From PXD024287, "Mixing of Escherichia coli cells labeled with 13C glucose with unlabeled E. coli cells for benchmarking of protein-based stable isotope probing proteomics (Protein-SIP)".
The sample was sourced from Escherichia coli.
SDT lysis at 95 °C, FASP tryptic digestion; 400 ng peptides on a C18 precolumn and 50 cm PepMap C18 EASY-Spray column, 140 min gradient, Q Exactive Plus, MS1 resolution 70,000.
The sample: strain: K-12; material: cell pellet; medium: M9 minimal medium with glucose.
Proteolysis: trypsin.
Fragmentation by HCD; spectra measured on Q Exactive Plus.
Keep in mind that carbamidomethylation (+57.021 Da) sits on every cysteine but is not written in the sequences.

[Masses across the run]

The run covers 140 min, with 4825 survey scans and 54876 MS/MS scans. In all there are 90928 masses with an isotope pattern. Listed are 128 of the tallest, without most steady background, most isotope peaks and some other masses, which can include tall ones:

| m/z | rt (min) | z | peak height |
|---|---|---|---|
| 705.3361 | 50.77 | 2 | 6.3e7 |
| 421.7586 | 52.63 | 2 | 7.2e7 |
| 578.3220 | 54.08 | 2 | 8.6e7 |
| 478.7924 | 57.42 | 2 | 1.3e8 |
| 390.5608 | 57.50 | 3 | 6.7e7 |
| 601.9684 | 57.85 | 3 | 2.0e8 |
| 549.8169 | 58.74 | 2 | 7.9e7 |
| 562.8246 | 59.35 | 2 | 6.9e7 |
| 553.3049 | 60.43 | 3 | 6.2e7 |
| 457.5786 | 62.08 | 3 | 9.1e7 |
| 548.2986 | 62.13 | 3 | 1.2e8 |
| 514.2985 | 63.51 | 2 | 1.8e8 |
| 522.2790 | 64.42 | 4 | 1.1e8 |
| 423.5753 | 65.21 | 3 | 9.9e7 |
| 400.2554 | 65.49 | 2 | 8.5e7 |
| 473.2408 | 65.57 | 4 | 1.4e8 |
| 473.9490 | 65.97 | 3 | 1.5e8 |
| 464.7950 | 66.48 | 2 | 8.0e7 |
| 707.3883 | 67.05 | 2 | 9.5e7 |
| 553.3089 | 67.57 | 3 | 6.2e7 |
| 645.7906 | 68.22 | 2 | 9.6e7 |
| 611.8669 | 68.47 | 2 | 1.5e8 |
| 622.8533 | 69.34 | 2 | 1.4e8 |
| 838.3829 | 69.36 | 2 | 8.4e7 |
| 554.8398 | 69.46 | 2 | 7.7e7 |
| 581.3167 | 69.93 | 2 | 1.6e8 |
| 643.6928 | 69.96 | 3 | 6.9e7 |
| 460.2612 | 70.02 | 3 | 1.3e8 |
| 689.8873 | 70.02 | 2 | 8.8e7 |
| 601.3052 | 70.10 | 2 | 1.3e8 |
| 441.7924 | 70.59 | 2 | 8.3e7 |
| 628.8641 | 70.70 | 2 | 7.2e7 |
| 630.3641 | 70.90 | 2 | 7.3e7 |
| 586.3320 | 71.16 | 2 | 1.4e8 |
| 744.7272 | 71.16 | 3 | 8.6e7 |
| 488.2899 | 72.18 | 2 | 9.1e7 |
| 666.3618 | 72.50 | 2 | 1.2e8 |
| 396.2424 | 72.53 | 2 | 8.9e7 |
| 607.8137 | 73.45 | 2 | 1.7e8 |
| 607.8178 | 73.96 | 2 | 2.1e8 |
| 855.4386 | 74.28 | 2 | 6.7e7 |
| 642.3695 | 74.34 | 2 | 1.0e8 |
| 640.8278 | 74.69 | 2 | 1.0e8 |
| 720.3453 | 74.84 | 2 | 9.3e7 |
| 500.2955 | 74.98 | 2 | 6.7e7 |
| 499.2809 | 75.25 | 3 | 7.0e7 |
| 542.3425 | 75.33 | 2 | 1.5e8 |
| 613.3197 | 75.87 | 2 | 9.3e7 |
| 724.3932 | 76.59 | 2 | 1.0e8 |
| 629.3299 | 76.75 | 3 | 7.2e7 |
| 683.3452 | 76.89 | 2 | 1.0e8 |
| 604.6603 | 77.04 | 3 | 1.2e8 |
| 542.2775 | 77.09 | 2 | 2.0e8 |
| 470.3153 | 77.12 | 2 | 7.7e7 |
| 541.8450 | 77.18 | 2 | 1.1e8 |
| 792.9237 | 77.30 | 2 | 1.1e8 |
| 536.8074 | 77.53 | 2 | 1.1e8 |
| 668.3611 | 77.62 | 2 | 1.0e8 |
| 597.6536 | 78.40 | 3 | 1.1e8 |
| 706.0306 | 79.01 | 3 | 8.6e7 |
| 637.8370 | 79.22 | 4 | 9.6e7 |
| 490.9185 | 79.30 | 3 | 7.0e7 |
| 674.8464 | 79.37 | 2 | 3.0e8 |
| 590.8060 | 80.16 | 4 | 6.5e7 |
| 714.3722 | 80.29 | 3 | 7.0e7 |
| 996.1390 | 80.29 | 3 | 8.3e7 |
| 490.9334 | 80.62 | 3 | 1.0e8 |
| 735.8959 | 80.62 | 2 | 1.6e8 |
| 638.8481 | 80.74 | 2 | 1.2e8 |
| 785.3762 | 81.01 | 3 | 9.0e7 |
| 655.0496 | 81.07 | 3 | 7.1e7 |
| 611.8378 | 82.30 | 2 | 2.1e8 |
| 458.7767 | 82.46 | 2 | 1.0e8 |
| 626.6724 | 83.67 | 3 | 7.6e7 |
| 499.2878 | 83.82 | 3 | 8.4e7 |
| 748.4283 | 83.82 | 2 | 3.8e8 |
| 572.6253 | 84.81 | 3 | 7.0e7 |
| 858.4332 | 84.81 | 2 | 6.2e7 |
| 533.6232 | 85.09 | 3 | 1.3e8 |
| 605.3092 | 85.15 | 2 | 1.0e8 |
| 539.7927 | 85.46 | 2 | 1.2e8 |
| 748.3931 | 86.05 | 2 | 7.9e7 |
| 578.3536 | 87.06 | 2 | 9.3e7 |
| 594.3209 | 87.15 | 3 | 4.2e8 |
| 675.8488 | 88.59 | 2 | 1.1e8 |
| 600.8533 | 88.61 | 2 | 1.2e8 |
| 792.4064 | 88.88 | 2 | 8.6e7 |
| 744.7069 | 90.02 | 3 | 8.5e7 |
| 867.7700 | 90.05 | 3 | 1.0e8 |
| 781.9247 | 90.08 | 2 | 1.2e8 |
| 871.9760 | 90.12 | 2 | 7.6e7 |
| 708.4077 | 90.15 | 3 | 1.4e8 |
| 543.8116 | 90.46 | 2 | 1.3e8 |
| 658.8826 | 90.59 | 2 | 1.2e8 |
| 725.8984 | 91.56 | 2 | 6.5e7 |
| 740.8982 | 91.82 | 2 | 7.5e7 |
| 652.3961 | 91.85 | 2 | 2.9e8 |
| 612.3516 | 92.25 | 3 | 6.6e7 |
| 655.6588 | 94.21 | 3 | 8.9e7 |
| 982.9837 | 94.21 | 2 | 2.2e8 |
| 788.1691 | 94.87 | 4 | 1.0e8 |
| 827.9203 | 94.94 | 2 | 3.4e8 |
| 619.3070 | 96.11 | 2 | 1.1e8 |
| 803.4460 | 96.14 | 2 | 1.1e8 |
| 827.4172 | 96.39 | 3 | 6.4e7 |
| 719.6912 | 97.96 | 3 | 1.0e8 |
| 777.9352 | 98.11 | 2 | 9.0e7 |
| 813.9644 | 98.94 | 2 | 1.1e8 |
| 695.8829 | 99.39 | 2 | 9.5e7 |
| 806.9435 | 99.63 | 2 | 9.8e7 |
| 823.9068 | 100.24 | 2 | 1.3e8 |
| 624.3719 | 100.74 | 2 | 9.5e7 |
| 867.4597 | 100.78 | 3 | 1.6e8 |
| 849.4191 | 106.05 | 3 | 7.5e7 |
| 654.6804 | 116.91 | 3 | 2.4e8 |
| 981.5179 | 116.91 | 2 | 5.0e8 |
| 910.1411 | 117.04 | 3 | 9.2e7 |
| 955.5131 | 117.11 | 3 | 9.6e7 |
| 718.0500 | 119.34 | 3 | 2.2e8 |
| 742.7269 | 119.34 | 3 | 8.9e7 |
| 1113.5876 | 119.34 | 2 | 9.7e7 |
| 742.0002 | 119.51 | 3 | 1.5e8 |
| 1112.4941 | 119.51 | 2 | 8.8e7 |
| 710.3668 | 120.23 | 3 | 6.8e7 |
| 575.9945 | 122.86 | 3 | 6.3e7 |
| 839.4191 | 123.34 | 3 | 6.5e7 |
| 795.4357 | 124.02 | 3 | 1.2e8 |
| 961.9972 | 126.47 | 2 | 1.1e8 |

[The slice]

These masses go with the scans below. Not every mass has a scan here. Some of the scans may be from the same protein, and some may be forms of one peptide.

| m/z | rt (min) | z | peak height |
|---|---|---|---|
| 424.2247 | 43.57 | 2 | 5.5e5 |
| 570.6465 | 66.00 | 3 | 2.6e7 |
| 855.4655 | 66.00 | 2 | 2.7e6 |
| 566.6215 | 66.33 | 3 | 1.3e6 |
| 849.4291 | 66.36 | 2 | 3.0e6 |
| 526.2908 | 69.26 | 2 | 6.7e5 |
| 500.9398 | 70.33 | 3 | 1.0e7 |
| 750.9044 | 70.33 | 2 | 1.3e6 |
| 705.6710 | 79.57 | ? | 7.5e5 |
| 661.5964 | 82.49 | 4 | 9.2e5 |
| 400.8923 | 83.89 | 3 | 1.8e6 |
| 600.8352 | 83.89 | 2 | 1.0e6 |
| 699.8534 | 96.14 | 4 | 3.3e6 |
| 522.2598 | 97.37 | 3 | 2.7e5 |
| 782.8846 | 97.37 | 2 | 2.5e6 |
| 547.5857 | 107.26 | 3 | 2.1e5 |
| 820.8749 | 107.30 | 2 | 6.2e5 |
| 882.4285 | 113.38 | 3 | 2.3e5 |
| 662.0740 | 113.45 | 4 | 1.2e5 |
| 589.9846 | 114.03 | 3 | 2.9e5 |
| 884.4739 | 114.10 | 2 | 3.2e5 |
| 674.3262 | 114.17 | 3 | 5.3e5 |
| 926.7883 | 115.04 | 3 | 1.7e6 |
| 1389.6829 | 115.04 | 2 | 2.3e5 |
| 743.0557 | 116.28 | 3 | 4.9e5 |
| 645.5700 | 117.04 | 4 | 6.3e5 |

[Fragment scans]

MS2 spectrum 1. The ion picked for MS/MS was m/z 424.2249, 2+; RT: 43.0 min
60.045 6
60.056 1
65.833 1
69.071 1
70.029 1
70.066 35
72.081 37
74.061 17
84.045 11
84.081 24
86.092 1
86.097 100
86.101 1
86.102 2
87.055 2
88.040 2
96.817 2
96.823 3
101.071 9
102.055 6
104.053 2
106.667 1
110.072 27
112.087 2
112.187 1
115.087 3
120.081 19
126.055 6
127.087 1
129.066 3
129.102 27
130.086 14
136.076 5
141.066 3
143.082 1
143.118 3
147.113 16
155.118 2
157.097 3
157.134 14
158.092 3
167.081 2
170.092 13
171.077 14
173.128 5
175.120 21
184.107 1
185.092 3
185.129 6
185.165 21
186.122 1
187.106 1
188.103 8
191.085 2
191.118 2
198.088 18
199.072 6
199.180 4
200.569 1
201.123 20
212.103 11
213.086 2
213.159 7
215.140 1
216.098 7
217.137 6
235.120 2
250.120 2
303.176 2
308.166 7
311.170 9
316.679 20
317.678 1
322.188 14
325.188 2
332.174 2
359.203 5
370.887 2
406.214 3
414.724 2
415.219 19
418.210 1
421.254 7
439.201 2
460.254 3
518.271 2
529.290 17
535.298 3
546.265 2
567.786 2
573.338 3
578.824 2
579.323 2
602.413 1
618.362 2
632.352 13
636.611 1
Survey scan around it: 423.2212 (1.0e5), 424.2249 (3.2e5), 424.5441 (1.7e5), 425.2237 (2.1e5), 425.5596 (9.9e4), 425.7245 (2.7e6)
Candidates:
1. QSPNVFR - 99%
Identified fragments: 60.045 -> imm. S; 70.066 -> imm. P; 72.081 -> imm. V; 84.045 -> imm. Q-NH3; 87.055 -> imm. N; 101.071 -> a1; 112.087 -> imm. R-NH3; 120.081 -> imm. F; 158.092 -> y1-NH3; 175.120 -> y1; 188.103 -> a2; 198.088 -> b2-H2O; 199.072 -> b2-NH3; 216.098 -> b2; 308.166 -> y5-NH3²⁺; 311.170 -> int. PNV; 316.679 -> y5²⁺; 322.188 -> y2; 415.219 -> p-H2O²⁺; 421.254 -> y3; 518.271 -> y4-NH3; 535.298 -> y4; 632.352 -> y5

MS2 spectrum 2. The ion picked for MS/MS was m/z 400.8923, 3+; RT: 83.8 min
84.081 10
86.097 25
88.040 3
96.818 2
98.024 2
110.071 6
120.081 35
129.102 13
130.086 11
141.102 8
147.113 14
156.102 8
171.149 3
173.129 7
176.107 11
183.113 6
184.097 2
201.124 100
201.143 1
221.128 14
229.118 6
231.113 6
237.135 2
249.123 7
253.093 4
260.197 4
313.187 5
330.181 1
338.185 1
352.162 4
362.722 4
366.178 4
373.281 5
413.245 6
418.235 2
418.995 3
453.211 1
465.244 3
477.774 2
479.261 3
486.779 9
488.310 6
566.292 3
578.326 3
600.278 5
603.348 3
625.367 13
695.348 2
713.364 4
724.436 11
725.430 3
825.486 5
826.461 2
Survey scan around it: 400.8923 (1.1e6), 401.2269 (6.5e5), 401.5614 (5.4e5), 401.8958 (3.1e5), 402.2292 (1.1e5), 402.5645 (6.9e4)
Candidates:
1. DIFTVHDILK - 99%
Identified fragments: 84.081 -> imm. K-NH3; 86.097 -> imm. L/I; 88.040 -> a1; 110.071 -> imm. H; 120.081 -> imm. F; 129.102 -> y1-H2O; 130.086 -> y1-NH3; 147.113 -> y1; 201.124 -> a2; 221.128 -> int. FT-CO; 229.118 -> b2; 231.113 -> int. FT-H2O; 237.135 -> int. VH; 249.123 -> int. FT; 253.093 -> int. HD; 260.197 -> y2; 313.187 -> y5²⁺; 338.185 -> int. TVH; 352.162 -> int. VHD; 362.722 -> y6²⁺; 366.178 -> int. HDI; 373.281 -> y3; 413.245 -> y7²⁺; 453.211 -> int. TVHD; 465.244 -> int. VHDI; 477.774 -> y8-H2O²⁺; 479.261 -> int. HDIL; 486.779 -> y8²⁺; 488.310 -> y4; 625.367 -> y5; 695.348 -> b6-H2O; 713.364 -> b6; 724.436 -> y6; 825.486 -> y7

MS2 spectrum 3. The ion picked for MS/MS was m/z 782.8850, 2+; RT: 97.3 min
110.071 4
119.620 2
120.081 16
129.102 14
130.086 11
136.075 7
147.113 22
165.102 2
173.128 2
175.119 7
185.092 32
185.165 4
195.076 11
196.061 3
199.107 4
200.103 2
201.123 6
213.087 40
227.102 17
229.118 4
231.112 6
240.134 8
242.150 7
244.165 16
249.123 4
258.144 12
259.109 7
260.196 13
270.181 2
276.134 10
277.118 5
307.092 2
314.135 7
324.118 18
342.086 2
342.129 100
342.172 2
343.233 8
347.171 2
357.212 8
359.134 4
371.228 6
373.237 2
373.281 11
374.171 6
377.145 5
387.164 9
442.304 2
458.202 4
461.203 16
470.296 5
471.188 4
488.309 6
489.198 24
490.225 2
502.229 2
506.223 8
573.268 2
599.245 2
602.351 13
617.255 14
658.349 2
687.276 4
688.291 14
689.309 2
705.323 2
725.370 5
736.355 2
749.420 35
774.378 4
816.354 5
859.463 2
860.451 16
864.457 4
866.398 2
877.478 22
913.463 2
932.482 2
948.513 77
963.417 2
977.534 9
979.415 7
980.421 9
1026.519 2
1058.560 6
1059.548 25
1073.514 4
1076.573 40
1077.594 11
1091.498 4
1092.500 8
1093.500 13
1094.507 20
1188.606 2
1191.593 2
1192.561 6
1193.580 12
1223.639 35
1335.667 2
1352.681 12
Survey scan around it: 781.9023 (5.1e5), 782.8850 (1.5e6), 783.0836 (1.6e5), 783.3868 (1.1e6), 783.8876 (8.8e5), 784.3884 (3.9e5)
Candidates:
1. DPEFQAQFNDLLK - 99%
Identified fragments: 120.081 -> imm. F; 129.102 -> y1-H2O; 130.086 -> y1-NH3; 147.113 -> y1; 185.092 -> a2; 195.076 -> b2-H2O; 199.107 -> int. PE-CO; 200.103 -> int. QA; 201.123 -> int. DL-CO; 213.087 -> b2; 227.102 -> int. PE; 229.118 -> int. DL; 249.123 -> int. EF-CO; 259.109 -> int. EF-H2O; 260.196 -> y2; 276.134 -> int. FQ; 277.118 -> int. EF; 314.135 -> a3; 324.118 -> b3-H2O; 342.129 -> b3; 347.171 -> int. FQA; 373.281 -> y3; 374.171 -> int. PEF; 377.145 -> int. FND; 461.203 -> a4; 470.296 -> y4-H2O; 471.188 -> b4-H2O; 488.309 -> y4; 489.198 -> b4; 502.229 -> int. PEFQ; 573.268 -> int. PEFQA; 599.245 -> b5-H2O; 602.351 -> y5; 617.255 -> b5; 688.291 -> b6; 725.370 -> y12²⁺; 749.420 -> y6; 774.378 -> p-NH3²⁺; 816.354 -> b7; 859.463 -> y7-H2O; 860.451 -> y7-NH3; 877.478 -> y7; 948.513 -> y8; 963.417 -> b8; 1058.560 -> y9-H2O; 1059.548 -> y9-NH3; 1076.573 -> y9; 1223.639 -> y10; 1335.667 -> y11-NH3; 1352.681 -> y11

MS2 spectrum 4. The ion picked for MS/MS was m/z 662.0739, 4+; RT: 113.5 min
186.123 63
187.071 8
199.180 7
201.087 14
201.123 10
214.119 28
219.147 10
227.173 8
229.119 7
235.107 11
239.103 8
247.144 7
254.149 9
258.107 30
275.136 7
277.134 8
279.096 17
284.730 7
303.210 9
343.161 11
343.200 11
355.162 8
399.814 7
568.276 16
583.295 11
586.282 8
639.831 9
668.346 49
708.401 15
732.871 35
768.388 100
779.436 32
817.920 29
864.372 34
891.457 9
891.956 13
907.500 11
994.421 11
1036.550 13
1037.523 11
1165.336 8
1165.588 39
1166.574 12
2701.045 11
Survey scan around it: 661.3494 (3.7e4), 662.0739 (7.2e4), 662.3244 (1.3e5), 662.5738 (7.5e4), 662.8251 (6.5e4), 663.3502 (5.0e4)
Candidates:
1. NVEGSVYDFVAEGIEEQAEYLKR - 99%
Identified fragments: 186.123 -> a2; 187.071 -> int. EG; 201.087 -> int. AE; 201.123 -> int. VE-CO; 214.119 -> b2; 219.147 -> int. FV-CO; 229.119 -> int. VE; 247.144 -> int. FV; 258.107 -> int. EQ; 279.096 -> int. YD; 303.210 -> y2; 343.161 -> b3; 568.276 -> b6-H2O; 583.295 -> y9²⁺; 586.282 -> b6; 639.831 -> y10²⁺; 668.346 -> y11²⁺; 708.401 -> y5; 732.871 -> y12²⁺; 768.388 -> y13²⁺; 779.436 -> y6; 817.920 -> y14²⁺; 864.372 -> b8; 891.457 -> y15²⁺; 891.956 -> y15²⁺ M+1; 907.500 -> y7; 994.421 -> b9-NH3; 1036.550 -> y8; 1165.588 -> y9

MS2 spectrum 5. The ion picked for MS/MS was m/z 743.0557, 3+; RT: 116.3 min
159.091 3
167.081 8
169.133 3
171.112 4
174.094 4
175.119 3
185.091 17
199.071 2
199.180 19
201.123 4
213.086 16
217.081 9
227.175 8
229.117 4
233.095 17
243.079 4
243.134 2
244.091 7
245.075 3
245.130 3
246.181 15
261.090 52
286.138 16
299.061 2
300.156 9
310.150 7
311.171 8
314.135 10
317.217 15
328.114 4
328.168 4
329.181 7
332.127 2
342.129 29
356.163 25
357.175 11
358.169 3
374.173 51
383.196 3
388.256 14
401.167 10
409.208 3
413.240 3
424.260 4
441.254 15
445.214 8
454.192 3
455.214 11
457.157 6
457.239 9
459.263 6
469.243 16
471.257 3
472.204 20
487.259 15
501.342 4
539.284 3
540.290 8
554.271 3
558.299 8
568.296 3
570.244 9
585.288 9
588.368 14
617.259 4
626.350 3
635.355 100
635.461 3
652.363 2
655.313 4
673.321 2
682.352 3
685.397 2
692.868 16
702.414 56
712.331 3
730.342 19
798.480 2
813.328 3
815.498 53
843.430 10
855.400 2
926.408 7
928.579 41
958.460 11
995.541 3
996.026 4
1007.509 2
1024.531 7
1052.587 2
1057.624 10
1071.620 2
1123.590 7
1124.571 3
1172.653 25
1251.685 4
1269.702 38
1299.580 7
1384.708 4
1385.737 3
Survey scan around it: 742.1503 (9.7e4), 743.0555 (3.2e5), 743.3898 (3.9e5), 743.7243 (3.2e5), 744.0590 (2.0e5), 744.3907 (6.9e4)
Candidates:
1. EMLIADGIDPN(deam)ELLNSLAAVK - 99%
Identified fragments: 171.112 -> int. GI; 185.091 -> int. DP-CO; 199.180 -> int. LI-CO; 201.123 -> int. SL; 213.086 -> int. DP; 217.081 -> int. N(deam)E-CO; 227.175 -> int. LI; 229.117 -> int. ID; 233.095 -> a2; 243.079 -> b2-H2O; 243.134 -> int. EL; 244.091 -> int. ADG; 245.075 -> int. N(deam)E; 245.130 -> int. ML; 246.181 -> y2; 261.090 -> b2; 286.138 -> int. DGI; 300.156 -> int. IAD; 317.217 -> y3; 328.114 -> int. DPN(deam); 342.129 -> int. PN(deam)E; 356.163 -> b3-H2O; 357.175 -> int. IADG; 374.173 -> b3; 388.256 -> y4; 401.167 -> int. DGID; 413.240 -> int. LIAD; 455.214 -> int. PN(deam)EL; 457.157 -> int. DPN(deam)E; 459.263 -> a4; 469.243 -> b4-H2O; 487.259 -> b4; 501.342 -> y5; 540.290 -> b5-H2O; 558.299 -> b5; 568.296 -> int. PN(deam)ELL; 588.368 -> y6; 626.350 -> y12-H2O²⁺; 635.355 -> y12²⁺; 655.313 -> b6-H2O; 673.321 -> b6; 692.868 -> y13²⁺; 702.414 -> y7; 712.331 -> b7-H2O; 730.342 -> b7; 798.480 -> y8-NH3; 815.498 -> y8; 843.430 -> b8; 928.579 -> y9; 958.460 -> b9; 1057.624 -> y10; 1172.653 -> y11; 1251.685 -> y12-H2O; 1269.702 -> y12; 1299.580 -> b12

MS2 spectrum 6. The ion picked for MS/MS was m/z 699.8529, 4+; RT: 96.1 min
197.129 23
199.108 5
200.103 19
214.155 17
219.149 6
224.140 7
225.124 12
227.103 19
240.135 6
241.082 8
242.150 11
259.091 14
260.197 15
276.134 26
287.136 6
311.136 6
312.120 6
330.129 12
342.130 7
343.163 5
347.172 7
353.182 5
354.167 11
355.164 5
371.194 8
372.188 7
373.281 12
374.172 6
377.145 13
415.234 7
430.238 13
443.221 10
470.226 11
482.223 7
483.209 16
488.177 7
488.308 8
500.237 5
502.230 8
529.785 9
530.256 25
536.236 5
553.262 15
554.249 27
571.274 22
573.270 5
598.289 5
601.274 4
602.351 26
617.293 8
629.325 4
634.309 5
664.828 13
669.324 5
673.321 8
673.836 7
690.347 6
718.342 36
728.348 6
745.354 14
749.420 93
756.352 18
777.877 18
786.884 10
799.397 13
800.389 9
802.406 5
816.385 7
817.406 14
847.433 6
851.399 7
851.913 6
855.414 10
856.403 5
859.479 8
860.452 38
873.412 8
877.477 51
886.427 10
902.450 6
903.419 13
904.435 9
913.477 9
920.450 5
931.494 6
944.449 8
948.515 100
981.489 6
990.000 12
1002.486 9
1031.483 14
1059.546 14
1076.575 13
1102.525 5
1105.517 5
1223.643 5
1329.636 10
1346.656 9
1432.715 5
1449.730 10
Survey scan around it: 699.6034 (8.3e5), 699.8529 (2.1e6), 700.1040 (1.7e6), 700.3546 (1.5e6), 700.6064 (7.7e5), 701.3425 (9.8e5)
Candidates:
1. QLEEAFVSAQKDPEFQAQFNDLLK isolated at M+1 - 99%
Identified fragments: 199.108 -> int. PE-CO; 200.103 -> int. AQ; 214.155 -> a2; 224.140 -> b2-H2O; 225.124 -> b2-NH3; 227.103 -> int. PE; 241.082 -> int. EE-H2O; 242.150 -> b2; 259.091 -> int. EE; 260.197 -> y2; 276.134 -> int. FQ; 287.136 -> int. SAQ; 312.120 -> int. EEA-H2O; 330.129 -> int. EEA; 342.130 -> int. DPE; 343.163 -> int. NDL; 347.172 -> int. FQA; 353.182 -> b3-H2O; 354.167 -> b3-NH3; 371.194 -> b3; 372.188 -> int. QKD; 373.281 -> y3; 374.172 -> int. PEF; 377.145 -> int. FND; 415.234 -> int. SAQK; 430.238 -> y7-H2O²⁺; 470.226 -> int. KDPE; 482.223 -> b4-H2O; 483.209 -> b4-NH3; 488.308 -> y4; 500.237 -> b4; 502.230 -> int. PEFQ; 529.785 -> y9-H2O²⁺; 553.262 -> b5-H2O; 554.249 -> b5-NH3; 571.274 -> b5; 573.270 -> int. PEFQA; 602.351 -> y5; 664.828 -> b12-H2O²⁺; 673.836 -> b12²⁺; 690.347 -> a6; 718.342 -> b6; 749.420 -> y6; 777.877 -> b14-H2O²⁺; 786.884 -> b14²⁺; 799.397 -> b7-H2O; 800.389 -> b7-NH3; 817.406 -> b7; 860.452 -> y7-NH3; 877.477 -> y7; 886.427 -> b8-H2O; 902.450 -> y15-NH3²⁺; 904.435 -> b8; 931.494 -> y8-NH3; 948.515 -> y8; 981.489 -> y17-NH3²⁺; 990.000 -> y17²⁺; 1059.546 -> y9-NH3; 1076.575 -> y9; 1223.643 -> y10; 1329.636 -> b12-NH3; 1346.656 -> b12; 1432.715 -> y12-NH3; 1449.730 -> y12

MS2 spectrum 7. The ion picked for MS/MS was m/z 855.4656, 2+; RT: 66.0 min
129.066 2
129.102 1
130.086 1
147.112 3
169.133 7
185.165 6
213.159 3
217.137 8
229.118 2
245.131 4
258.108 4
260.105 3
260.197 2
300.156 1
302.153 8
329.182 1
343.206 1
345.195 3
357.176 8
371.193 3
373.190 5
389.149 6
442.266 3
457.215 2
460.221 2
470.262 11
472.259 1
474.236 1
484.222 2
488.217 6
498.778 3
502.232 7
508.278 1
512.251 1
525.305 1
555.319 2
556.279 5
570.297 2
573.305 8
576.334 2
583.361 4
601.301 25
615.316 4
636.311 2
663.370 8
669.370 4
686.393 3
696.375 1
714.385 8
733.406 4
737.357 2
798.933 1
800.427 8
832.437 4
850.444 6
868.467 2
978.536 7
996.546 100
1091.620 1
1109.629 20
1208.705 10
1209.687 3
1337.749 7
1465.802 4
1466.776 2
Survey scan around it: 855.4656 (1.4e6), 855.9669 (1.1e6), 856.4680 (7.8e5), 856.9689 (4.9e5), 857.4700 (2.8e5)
Candidates:
1. LMGAEVIPVHSGSATLK - 99%
Identified fragments: 129.066 -> int. GA; 129.102 -> y1-H2O; 130.086 -> y1-NH3; 147.112 -> y1; 185.165 -> int. VI-CO; 213.159 -> int. VI; 217.137 -> a2; 229.118 -> int. EV; 245.131 -> b2; 258.108 -> int. GAE; 260.105 -> int. MGA; 260.197 -> y2; 300.156 -> int. AEV; 302.153 -> b3; 345.195 -> a4; 357.176 -> int. GAEV; 373.190 -> b4; 389.149 -> int. MGAE; 474.236 -> a5; 484.222 -> b5-H2O; 498.778 -> y10²⁺; 502.232 -> b5; 555.319 -> y11²⁺; 573.305 -> a6; 576.334 -> y6; 601.301 -> b6; 663.370 -> y7; 669.370 -> y13²⁺; 686.393 -> a7; 696.375 -> b7-H2O; 714.385 -> b7; 733.406 -> y15²⁺; 800.427 -> y8; 978.536 -> y10-H2O; 996.546 -> y10; 1091.620 -> y11-H2O; 1109.629 -> y11; 1208.705 -> y12; 1337.749 -> y13; 1465.802 -> y15

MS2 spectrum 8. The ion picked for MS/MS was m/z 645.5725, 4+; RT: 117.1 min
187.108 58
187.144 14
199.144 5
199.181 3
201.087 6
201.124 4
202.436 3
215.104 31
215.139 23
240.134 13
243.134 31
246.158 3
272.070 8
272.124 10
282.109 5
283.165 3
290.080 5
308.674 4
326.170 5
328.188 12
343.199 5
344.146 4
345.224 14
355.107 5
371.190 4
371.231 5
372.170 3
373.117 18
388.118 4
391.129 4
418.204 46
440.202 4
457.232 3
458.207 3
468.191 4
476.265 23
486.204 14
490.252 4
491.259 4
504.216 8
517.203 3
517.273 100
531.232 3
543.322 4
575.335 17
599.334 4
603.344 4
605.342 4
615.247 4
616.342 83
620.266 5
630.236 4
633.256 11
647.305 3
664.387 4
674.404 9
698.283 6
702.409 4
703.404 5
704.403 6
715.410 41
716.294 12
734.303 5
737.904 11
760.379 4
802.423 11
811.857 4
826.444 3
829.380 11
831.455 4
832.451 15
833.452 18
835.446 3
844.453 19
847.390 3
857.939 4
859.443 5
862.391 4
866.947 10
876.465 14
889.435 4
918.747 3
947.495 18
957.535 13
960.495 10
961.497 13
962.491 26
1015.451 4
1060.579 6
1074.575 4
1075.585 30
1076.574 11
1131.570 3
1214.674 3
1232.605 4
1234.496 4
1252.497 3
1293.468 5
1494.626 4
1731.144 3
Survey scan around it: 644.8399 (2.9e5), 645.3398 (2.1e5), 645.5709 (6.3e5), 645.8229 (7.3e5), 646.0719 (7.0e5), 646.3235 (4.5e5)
Candidates:
1. ECTLETLEEM(ox)LEKLEVVVNER - 99%
Identified fragments: 187.144 -> int. TL-CO; 199.144 -> int. VV; 215.139 -> int. TL; 243.134 -> int. LE; 272.070 -> b2-H2O; 290.080 -> b2; 308.674 -> y5²⁺; 371.231 -> int. LEK; 373.117 -> b3-H2O; 391.129 -> b3; 418.204 -> y3; 486.204 -> b4-H2O; 504.216 -> b4; 517.273 -> y4; 543.322 -> y9²⁺; 599.334 -> y10-NH3²⁺; 615.247 -> b5-H2O; 616.342 -> y5; 633.256 -> b5; 664.387 -> y11²⁺; 715.410 -> y6; 716.294 -> b6-H2O; 734.303 -> b6; 737.904 -> y12²⁺; 802.423 -> y13²⁺; 826.444 -> y7-H2O; 829.380 -> b7-H2O; 844.453 -> y7; 847.390 -> b7; 857.939 -> y14-H2O²⁺; 866.947 -> y14²⁺; 957.535 -> y8; 1214.674 -> y10; 1234.496 -> b10-H2O; 1252.497 -> b10; 1494.626 -> b12
Probably co-isolated: DVLEEVIDDLK/2 at m/z 644.34, with 215.104 -> b2; 328.188 -> b3; 457.232 -> b4; 490.252 -> y4; 702.409 -> y6; 960.495 -> y8

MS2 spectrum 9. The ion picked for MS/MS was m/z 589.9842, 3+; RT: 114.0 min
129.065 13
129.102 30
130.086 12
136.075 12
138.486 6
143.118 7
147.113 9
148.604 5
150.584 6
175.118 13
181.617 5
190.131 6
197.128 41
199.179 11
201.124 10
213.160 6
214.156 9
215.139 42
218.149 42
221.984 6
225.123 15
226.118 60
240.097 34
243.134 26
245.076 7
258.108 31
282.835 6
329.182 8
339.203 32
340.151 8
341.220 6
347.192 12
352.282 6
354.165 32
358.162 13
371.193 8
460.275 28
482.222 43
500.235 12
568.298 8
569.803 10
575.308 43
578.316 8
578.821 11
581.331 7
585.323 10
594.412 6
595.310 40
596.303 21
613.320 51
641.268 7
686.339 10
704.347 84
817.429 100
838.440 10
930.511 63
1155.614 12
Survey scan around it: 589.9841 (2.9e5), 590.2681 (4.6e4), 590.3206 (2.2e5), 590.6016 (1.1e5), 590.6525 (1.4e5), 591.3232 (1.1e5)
Candidates:
1. ELEQLPQLLEDLEAK - 99%
Identified fragments: 129.102 -> y1-H2O; 130.086 -> y1-NH3; 147.113 -> y1; 201.124 -> y2-NH3; 215.139 -> a2; 218.149 -> y2; 225.123 -> b2-H2O; 226.118 -> int. PQ; 240.097 -> int. EQ-H2O; 243.134 -> b2; 245.076 -> int. ED; 258.108 -> int. EQ; 329.182 -> y3-H2O; 339.203 -> int. QLP; 340.151 -> int. LED-H2O; 347.192 -> y3; 354.165 -> b3-H2O; 358.162 -> int. LED; 371.193 -> int. LEQ; 460.275 -> y4; 482.222 -> b4-H2O; 500.235 -> b4; 569.803 -> y10-NH3²⁺; 575.308 -> y5; 578.316 -> y10²⁺; 578.821 -> y10²⁺ M+1; 581.331 -> int. PQLLE; 585.323 -> a5; 595.310 -> b5-H2O; 613.320 -> b5; 686.339 -> y6-H2O; 704.347 -> y6; 817.429 -> y7; 838.440 -> b7; 930.511 -> y8; 1155.614 -> y10

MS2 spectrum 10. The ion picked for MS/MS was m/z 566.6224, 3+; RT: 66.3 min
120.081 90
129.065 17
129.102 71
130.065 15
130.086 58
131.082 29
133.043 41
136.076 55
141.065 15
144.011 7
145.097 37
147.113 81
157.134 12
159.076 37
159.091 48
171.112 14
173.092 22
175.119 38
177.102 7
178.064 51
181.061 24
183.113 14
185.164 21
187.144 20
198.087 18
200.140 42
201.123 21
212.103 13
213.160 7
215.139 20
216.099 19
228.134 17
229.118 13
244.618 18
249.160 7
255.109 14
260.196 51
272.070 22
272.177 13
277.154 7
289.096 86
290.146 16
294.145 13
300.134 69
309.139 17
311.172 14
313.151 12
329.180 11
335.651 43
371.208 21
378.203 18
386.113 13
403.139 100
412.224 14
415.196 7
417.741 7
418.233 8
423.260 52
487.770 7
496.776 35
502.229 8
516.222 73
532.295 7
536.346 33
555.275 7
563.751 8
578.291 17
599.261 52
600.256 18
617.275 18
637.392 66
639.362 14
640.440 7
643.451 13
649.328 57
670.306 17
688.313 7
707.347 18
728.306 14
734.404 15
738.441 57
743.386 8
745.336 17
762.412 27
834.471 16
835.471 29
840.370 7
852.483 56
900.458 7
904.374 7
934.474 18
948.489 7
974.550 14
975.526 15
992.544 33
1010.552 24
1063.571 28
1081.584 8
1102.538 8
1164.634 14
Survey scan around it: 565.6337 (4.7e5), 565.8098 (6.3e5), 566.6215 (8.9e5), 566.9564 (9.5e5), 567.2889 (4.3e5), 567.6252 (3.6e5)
Candidates:
1. CQNITAGTNTTLYLK - 99%
Identified fragments: 129.065 -> int. AG; 129.102 -> y1-H2O; 130.086 -> y1-NH3; 131.082 -> int. GT-CO; 133.043 -> a1; 136.076 -> imm. Y; 141.065 -> int. GT-H2O; 145.097 -> int. TA-CO; 147.113 -> y1; 159.076 -> int. GT; 173.092 -> int. TA; 187.144 -> int. IT-CO; 198.087 -> int. TN-H2O; 200.140 -> int. NI-CO; 215.139 -> int. IT; 216.099 -> int. TN; 228.134 -> int. NI; 249.160 -> int. LY-CO; 260.196 -> y2; 272.070 -> b2-NH3; 277.154 -> int. LY; 289.096 -> b2; 311.172 -> int. NIT-H2O; 329.180 -> int. NIT; 378.203 -> int. TLY; 386.113 -> b3-NH3; 403.139 -> b3; 417.741 -> y7-H2O²⁺; 418.233 -> y7-NH3²⁺; 423.260 -> y3; 496.776 -> y9-H2O²⁺; 516.222 -> b4; 532.295 -> y10-H2O²⁺; 536.346 -> y4; 599.261 -> b5-H2O; 617.275 -> b5; 637.392 -> y5; 639.362 -> y12-H2O²⁺; 688.313 -> b6; 728.306 -> b7-NH3; 738.441 -> y6; 745.336 -> b7; 834.471 -> y7-H2O; 852.483 -> y7; 992.544 -> y9-H2O; 1010.552 -> y9; 1063.571 -> y10-H2O; 1081.584 -> y10; 1164.634 -> y11-H2O

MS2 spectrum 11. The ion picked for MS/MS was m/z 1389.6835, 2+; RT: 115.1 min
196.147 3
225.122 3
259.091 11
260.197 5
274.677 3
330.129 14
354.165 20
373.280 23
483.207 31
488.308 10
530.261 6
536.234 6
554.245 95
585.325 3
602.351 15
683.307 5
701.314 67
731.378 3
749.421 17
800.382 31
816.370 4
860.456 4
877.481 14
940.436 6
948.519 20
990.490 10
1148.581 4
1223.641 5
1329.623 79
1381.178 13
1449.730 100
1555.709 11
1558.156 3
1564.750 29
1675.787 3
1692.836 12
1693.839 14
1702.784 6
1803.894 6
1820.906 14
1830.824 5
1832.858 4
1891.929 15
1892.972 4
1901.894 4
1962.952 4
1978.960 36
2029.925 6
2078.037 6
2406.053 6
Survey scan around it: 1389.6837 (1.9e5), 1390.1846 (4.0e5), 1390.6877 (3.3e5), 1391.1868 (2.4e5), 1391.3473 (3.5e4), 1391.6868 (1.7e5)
Relative to scan 3, the neutral mass is about 1213.60 Da heavier. The peaks in common include that scan's y2, y3, y4, y5, y6, y7, y8 and y10. Moved by the same mass: scan 3's b3 to 1555.709 (b14 here), b4 to 1702.784 (b15 here), b5 to 1830.824 (b16 here), b6 to 1901.894 (b17 here), b7 to 2029.925 (b18 here).
Candidates:
1. (pyro)-QLEEAFVSAQKDPEFQAQFNDLLK - 99%
Identified fragments: 225.122 -> b2; 259.091 -> int. EE; 260.197 -> y2; 330.129 -> int. EEA; 354.165 -> b3; 373.280 -> y3; 483.207 -> b4; 488.308 -> y4; 536.234 -> b5-H2O; 554.245 -> b5; 585.325 -> y5-NH3; 602.351 -> y5; 683.307 -> b6-H2O; 701.314 -> b6; 749.421 -> y6; 800.382 -> b7; 860.456 -> y7-NH3; 877.481 -> y7; 940.436 -> b9-H2O; 948.519 -> y8; 1148.581 -> y20²⁺; 1223.641 -> y10; 1329.623 -> b12; 1381.178 -> p-NH3²⁺; 1449.730 -> y12; 1555.709 -> b14; 1564.750 -> y13; 1692.836 -> y14; 1693.839 -> y14 M+1; 1702.784 -> b15; 1803.894 -> y15-NH3; 1820.906 -> y15; 1830.824 -> b16; 1891.929 -> y16; 1901.894 -> b17; 1978.960 -> y17; 2029.925 -> b18; 2078.037 -> y18; 2406.053 -> b21

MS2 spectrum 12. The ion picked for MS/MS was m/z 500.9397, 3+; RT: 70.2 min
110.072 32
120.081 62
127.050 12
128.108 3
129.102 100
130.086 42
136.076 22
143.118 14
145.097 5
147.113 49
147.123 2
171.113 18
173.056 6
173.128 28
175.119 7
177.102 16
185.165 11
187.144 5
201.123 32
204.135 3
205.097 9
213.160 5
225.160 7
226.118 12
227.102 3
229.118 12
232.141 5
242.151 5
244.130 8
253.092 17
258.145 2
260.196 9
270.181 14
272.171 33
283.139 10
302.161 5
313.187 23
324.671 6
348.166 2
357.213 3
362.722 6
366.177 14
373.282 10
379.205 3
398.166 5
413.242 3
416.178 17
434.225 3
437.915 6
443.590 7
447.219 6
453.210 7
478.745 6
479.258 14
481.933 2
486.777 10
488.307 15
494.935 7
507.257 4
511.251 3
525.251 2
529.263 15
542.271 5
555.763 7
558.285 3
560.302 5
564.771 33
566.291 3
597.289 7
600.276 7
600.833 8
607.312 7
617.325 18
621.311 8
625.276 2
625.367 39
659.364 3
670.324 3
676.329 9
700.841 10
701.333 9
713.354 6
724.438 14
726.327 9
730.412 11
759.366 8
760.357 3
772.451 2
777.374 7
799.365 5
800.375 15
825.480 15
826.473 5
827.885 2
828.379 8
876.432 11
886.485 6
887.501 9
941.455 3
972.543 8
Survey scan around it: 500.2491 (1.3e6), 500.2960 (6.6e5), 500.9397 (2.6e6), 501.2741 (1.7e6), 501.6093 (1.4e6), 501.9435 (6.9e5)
Relative to scan 2, the neutral mass is about 300.14 Da heavier. Recurring here: scan 2's y4, y5, y5²⁺, y6, y6²⁺, y7, y7²⁺ and y8²⁺. Moved by the same mass: that scan's b2 to 529.263 (b5 here).
Candidates:
1. GDKDIFTVHDILK - 99%
Identified fragments: 110.072 -> imm. H; 120.081 -> imm. F; 129.102 -> y1-H2O; 130.086 -> y1-NH3; 147.113 -> y1; 173.056 -> b2; 173.128 -> int. TV-CO; 187.144 -> y3²⁺; 201.123 -> int. TV; 229.118 -> int. DI; 244.130 -> int. DK; 253.092 -> int. HD; 260.196 -> y2; 283.139 -> b3-H2O; 313.187 -> y5²⁺; 357.213 -> int. KDI; 362.722 -> y6²⁺; 366.177 -> int. HDI; 373.282 -> y3; 398.166 -> b4-H2O; 413.242 -> y7²⁺; 416.178 -> b4; 443.590 -> y11³⁺; 453.210 -> int. TVHD; 479.258 -> int. HDIL; 481.933 -> y12³⁺; 486.777 -> y8²⁺; 488.307 -> y4; 494.935 -> p-H2O³⁺; 507.257 -> b9²⁺; 511.251 -> b5-H2O; 529.263 -> b5; 555.763 -> b10-H2O²⁺; 564.771 -> b10²⁺; 600.833 -> y10²⁺; 621.311 -> b11²⁺; 625.367 -> y5; 676.329 -> b6; 724.438 -> y6; 759.366 -> b7-H2O; 760.357 -> b7-NH3; 777.374 -> b7; 825.480 -> y7; 876.432 -> b8; 972.543 -> y8

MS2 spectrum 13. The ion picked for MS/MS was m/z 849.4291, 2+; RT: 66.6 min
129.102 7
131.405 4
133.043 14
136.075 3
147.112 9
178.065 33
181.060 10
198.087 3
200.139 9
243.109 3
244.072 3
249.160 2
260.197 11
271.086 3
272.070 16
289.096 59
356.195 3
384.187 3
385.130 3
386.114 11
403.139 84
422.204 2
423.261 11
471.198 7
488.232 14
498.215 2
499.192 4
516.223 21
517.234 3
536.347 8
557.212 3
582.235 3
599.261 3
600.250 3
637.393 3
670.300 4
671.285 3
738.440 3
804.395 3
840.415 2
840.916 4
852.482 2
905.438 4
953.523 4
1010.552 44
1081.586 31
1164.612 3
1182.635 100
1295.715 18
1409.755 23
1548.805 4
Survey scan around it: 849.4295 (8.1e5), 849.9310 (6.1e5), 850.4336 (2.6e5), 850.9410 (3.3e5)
Same neutral mass as scan 10, at another charge and at about the same time. The peaks in common include that scan's y2, y3, y4, y5, y6, y7, y9 and y10.
Candidates:
1. CQNITAGTNTTLYLK - 99%
Identified fragments: 129.102 -> y1-H2O; 133.043 -> a1; 136.075 -> imm. Y; 147.112 -> y1; 243.109 -> int. QN; 260.197 -> y2; 271.086 -> b2-H2O; 272.070 -> b2-NH3; 289.096 -> b2; 356.195 -> int. QNI; 385.130 -> b3-H2O; 386.114 -> b3-NH3; 403.139 -> b3; 423.261 -> y3; 488.232 -> a4; 498.215 -> b4-H2O; 499.192 -> b4-NH3; 516.223 -> b4; 536.347 -> y4; 599.261 -> b5-H2O; 600.250 -> b5-NH3; 637.393 -> y5; 670.300 -> b6-H2O; 671.285 -> b6-NH3; 738.440 -> y6; 840.916 -> p-NH3²⁺; 852.482 -> y7; 953.523 -> y8; 1010.552 -> y9; 1081.586 -> y10; 1182.635 -> y11; 1295.715 -> y12; 1409.755 -> y13

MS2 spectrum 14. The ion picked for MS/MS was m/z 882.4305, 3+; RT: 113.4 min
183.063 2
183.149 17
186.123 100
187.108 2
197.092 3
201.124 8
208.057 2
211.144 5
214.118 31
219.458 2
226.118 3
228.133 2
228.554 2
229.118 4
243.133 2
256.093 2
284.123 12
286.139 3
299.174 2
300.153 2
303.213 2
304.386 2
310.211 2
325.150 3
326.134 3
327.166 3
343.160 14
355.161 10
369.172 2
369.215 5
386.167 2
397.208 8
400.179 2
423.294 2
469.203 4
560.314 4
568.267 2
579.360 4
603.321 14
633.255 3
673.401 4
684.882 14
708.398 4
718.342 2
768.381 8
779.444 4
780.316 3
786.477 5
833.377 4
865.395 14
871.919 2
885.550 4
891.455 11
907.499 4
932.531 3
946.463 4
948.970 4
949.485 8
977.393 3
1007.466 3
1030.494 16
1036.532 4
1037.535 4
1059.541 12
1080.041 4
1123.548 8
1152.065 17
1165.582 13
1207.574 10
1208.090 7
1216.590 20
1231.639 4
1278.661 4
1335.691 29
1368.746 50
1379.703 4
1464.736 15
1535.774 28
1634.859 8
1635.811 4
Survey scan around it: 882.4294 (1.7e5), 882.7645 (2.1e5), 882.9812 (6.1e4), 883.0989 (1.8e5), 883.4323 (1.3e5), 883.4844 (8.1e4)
The same neutral mass as scan 4, at another charge and at about the same time. Shared peaks include scan 4's y2, y5, y6, y7, y8, y9, y13²⁺ and y15²⁺.
Candidates:
1. NVEGSVYDFVAEGIEEQAEYLKR - 99%
Identified fragments: 186.123 -> a2; 187.108 -> int. SV; 197.092 -> b2-NH3; 201.124 -> int. VE-CO; 214.118 -> b2; 229.118 -> int. VE; 243.133 -> int. IE; 286.139 -> int. VEG; 300.153 -> int. VAE; 303.213 -> y2; 325.150 -> b3-H2O; 326.134 -> b3-NH3; 343.160 -> b3; 400.179 -> b4; 469.203 -> b5-H2O; 568.267 -> b6-H2O; 579.360 -> y4; 708.398 -> y5; 768.381 -> y13²⁺; 779.444 -> y6; 891.455 -> y15²⁺; 907.499 -> y7; 948.970 -> y16²⁺; 1030.494 -> y17²⁺; 1036.532 -> y8; 1037.535 -> y8 M+1; 1080.041 -> y18²⁺; 1123.548 -> y19²⁺; 1152.065 -> y20²⁺; 1165.582 -> y9; 1207.574 -> y21-H2O²⁺; 1208.090 -> y21-NH3²⁺; 1216.590 -> y21²⁺; 1278.661 -> y10; 1335.691 -> y11; 1464.736 -> y12; 1535.774 -> y13; 1634.859 -> y14

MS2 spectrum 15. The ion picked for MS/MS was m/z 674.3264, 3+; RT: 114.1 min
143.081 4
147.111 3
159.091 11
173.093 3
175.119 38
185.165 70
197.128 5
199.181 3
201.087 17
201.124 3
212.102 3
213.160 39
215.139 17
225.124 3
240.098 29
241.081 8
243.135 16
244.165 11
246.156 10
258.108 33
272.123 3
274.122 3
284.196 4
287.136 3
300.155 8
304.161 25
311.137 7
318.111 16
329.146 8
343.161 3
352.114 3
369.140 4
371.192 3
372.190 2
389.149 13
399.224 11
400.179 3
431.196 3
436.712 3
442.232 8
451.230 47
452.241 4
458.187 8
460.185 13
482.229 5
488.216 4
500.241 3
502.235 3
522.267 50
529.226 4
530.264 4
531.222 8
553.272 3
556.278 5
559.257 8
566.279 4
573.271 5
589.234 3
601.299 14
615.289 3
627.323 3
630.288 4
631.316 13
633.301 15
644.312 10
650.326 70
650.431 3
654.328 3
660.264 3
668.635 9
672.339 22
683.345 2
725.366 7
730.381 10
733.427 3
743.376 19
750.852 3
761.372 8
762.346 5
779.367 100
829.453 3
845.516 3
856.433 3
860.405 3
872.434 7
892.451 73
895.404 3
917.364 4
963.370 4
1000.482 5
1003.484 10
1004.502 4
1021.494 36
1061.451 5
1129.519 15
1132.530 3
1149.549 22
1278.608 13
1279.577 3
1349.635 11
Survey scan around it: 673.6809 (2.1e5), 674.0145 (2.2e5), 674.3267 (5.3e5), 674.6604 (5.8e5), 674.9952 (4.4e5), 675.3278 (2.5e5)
Candidates:
1. VLADMAAAEQELEQAFER - 99%
Identified fragments: 143.081 -> int. AA; 173.093 -> int. AE-CO; 175.119 -> y1; 185.165 -> a2; 201.087 -> int. AE; 213.160 -> b2; 215.139 -> int. EL-CO; 225.124 -> int. EL-H2O; 240.098 -> int. EQ-H2O; 243.135 -> int. EL; 258.108 -> int. EQ; 272.123 -> int. AAE; 274.122 -> int. MAA; 284.196 -> b3; 287.136 -> y2-NH3; 300.155 -> int. LAD; 304.161 -> y2; 311.137 -> int. AEQ-H2O; 318.111 -> int. ADM; 329.146 -> int. AEQ; 343.161 -> int. AAAE; 371.192 -> int. QEL; 389.149 -> int. ADMA; 399.224 -> b4; 431.196 -> int. LADM; 442.232 -> int. LEQA; 451.230 -> y3; 458.187 -> int. AEQE; 522.267 -> y4; 530.264 -> b5; 566.279 -> y9-H2O²⁺; 601.299 -> b6; 633.301 -> y5-NH3; 650.326 -> y5; 654.328 -> b7-H2O; 672.339 -> b7; 725.366 -> b8-H2O; 743.376 -> b8; 762.346 -> y6-NH3; 779.367 -> y6; 892.451 -> y7; 1000.482 -> b10; 1003.484 -> y8-H2O; 1021.494 -> y8; 1129.519 -> b11; 1132.530 -> y9-NH3; 1149.549 -> y9; 1349.635 -> y11

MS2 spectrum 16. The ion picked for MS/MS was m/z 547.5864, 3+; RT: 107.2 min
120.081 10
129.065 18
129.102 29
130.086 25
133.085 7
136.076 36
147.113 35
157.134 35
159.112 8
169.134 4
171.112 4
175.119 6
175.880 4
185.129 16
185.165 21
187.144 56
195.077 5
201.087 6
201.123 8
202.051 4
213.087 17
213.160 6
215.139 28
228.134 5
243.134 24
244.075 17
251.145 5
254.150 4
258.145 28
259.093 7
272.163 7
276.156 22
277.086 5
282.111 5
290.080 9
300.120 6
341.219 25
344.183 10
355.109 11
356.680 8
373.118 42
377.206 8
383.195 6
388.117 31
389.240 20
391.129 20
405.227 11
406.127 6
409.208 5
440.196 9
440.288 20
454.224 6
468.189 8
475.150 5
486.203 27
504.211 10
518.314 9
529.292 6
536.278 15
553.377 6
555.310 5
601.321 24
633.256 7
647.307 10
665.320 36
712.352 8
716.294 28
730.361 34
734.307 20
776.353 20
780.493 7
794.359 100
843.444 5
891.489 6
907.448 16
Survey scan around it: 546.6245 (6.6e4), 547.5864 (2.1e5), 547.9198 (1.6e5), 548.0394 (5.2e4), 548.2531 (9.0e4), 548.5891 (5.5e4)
Relative to scan 8, this peptide measures about 938.52 Da lighter. Shared peaks include that scan's b2, b3, b4, b5 and b6. Moved by the same mass: that scan's y10 to 276.156 (y2 here).
Candidates:
1. ECTLETLEEM(ox)LEK - 99%
Identified fragments: 129.102 -> y1-H2O; 130.086 -> y1-NH3; 147.113 -> y1; 187.144 -> int. TL-CO; 215.139 -> int. TL; 243.134 -> int. LE; 258.145 -> y2-H2O; 259.093 -> int. EE; 276.156 -> y2; 277.086 -> int. EM(ox); 290.080 -> b2; 344.183 -> int. TLE; 373.118 -> b3-H2O; 388.117 -> int. EEM(ox)-H2O; 389.240 -> y3; 391.129 -> b3; 406.127 -> int. EEM(ox); 454.224 -> y7²⁺; 486.203 -> b4-H2O; 504.211 -> b4; 536.278 -> y4; 601.321 -> y5-CH4SO; 633.256 -> b5; 647.307 -> y5-H2O; 665.320 -> y5; 716.294 -> b6-H2O; 730.361 -> y6-CH4SO; 734.307 -> b6; 776.353 -> y6-H2O; 794.359 -> y6; 843.444 -> y7-CH4SO; 907.448 -> y7

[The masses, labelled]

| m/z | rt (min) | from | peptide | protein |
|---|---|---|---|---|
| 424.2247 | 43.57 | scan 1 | QSPNVFR | trpB |
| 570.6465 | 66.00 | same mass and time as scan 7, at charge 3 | LMGAEVIPVHSGSATLK | trpB |
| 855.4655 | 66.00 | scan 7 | LMGAEVIPVHSGSATLK | trpB |
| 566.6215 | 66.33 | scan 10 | CQNITAGTNTTLYLK | trpB |
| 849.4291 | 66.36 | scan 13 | CQNITAGTNTTLYLK | trpB |
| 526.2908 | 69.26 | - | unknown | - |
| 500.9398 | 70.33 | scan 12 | GDKDIFTVHDILK | trpB |
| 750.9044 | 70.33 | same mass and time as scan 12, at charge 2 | GDKDIFTVHDILK | trpB |
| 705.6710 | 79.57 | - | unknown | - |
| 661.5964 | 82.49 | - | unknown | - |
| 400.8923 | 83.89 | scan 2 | DIFTVHDILK | trpB |
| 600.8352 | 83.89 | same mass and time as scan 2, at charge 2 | DIFTVHDILK | trpB |
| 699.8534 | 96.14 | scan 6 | QLEEAFVSAQKDPEFQAQFNDLLK isolated at M+1 | trpB |
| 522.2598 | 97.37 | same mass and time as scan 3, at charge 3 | DPEFQAQFNDLLK | trpB |
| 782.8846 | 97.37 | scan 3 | DPEFQAQFNDLLK | trpB |
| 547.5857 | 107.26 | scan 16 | ECTLETLEEM(ox)LEK | hns |
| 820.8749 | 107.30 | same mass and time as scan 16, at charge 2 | ECTLETLEEM(ox)LEK | hns |
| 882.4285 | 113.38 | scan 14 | NVEGSVYDFVAEGIEEQAEYLKR | uup |
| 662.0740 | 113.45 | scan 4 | NVEGSVYDFVAEGIEEQAEYLKR | uup |
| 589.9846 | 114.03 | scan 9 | ELEQLPQLLEDLEAK | uup |
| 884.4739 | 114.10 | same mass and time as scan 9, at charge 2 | ELEQLPQLLEDLEAK | uup |
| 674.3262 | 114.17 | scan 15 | VLADMAAAEQELEQAFER | uup |
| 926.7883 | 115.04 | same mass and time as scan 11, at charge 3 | (pyro)-QLEEAFVSAQKDPEFQAQFNDLLK | trpB |
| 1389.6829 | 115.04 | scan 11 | (pyro)-QLEEAFVSAQKDPEFQAQFNDLLK | trpB |
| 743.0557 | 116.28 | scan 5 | EMLIADGIDPN(deam)ELLNSLAAVK | hns |
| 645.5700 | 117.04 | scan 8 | ECTLETLEEM(ox)LEKLEVVVNER | hns |

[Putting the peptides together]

- Scans 1, 2, 3, 6, 7, 10, 11, 12 and 13: 7 peptides of Tryptophan synthase beta chain (trpB, P0A879). These scans cover residues 27-50, 62-76, 142-148, 151-167 and 380-392 of its 397 residues.
- Scans 4, 9, 14 and 15: 3 peptides of ATP-binding protein Uup (uup, P43672). These scans cover residues 78-100, 569-583 and 607-624 of its 635 residues.
- Scans 5, 8 and 16: 3 peptides of DNA-binding protein H-NS (hns, P0ACG0). These scans cover residues 20-40 and 63-83 of its 137 residues.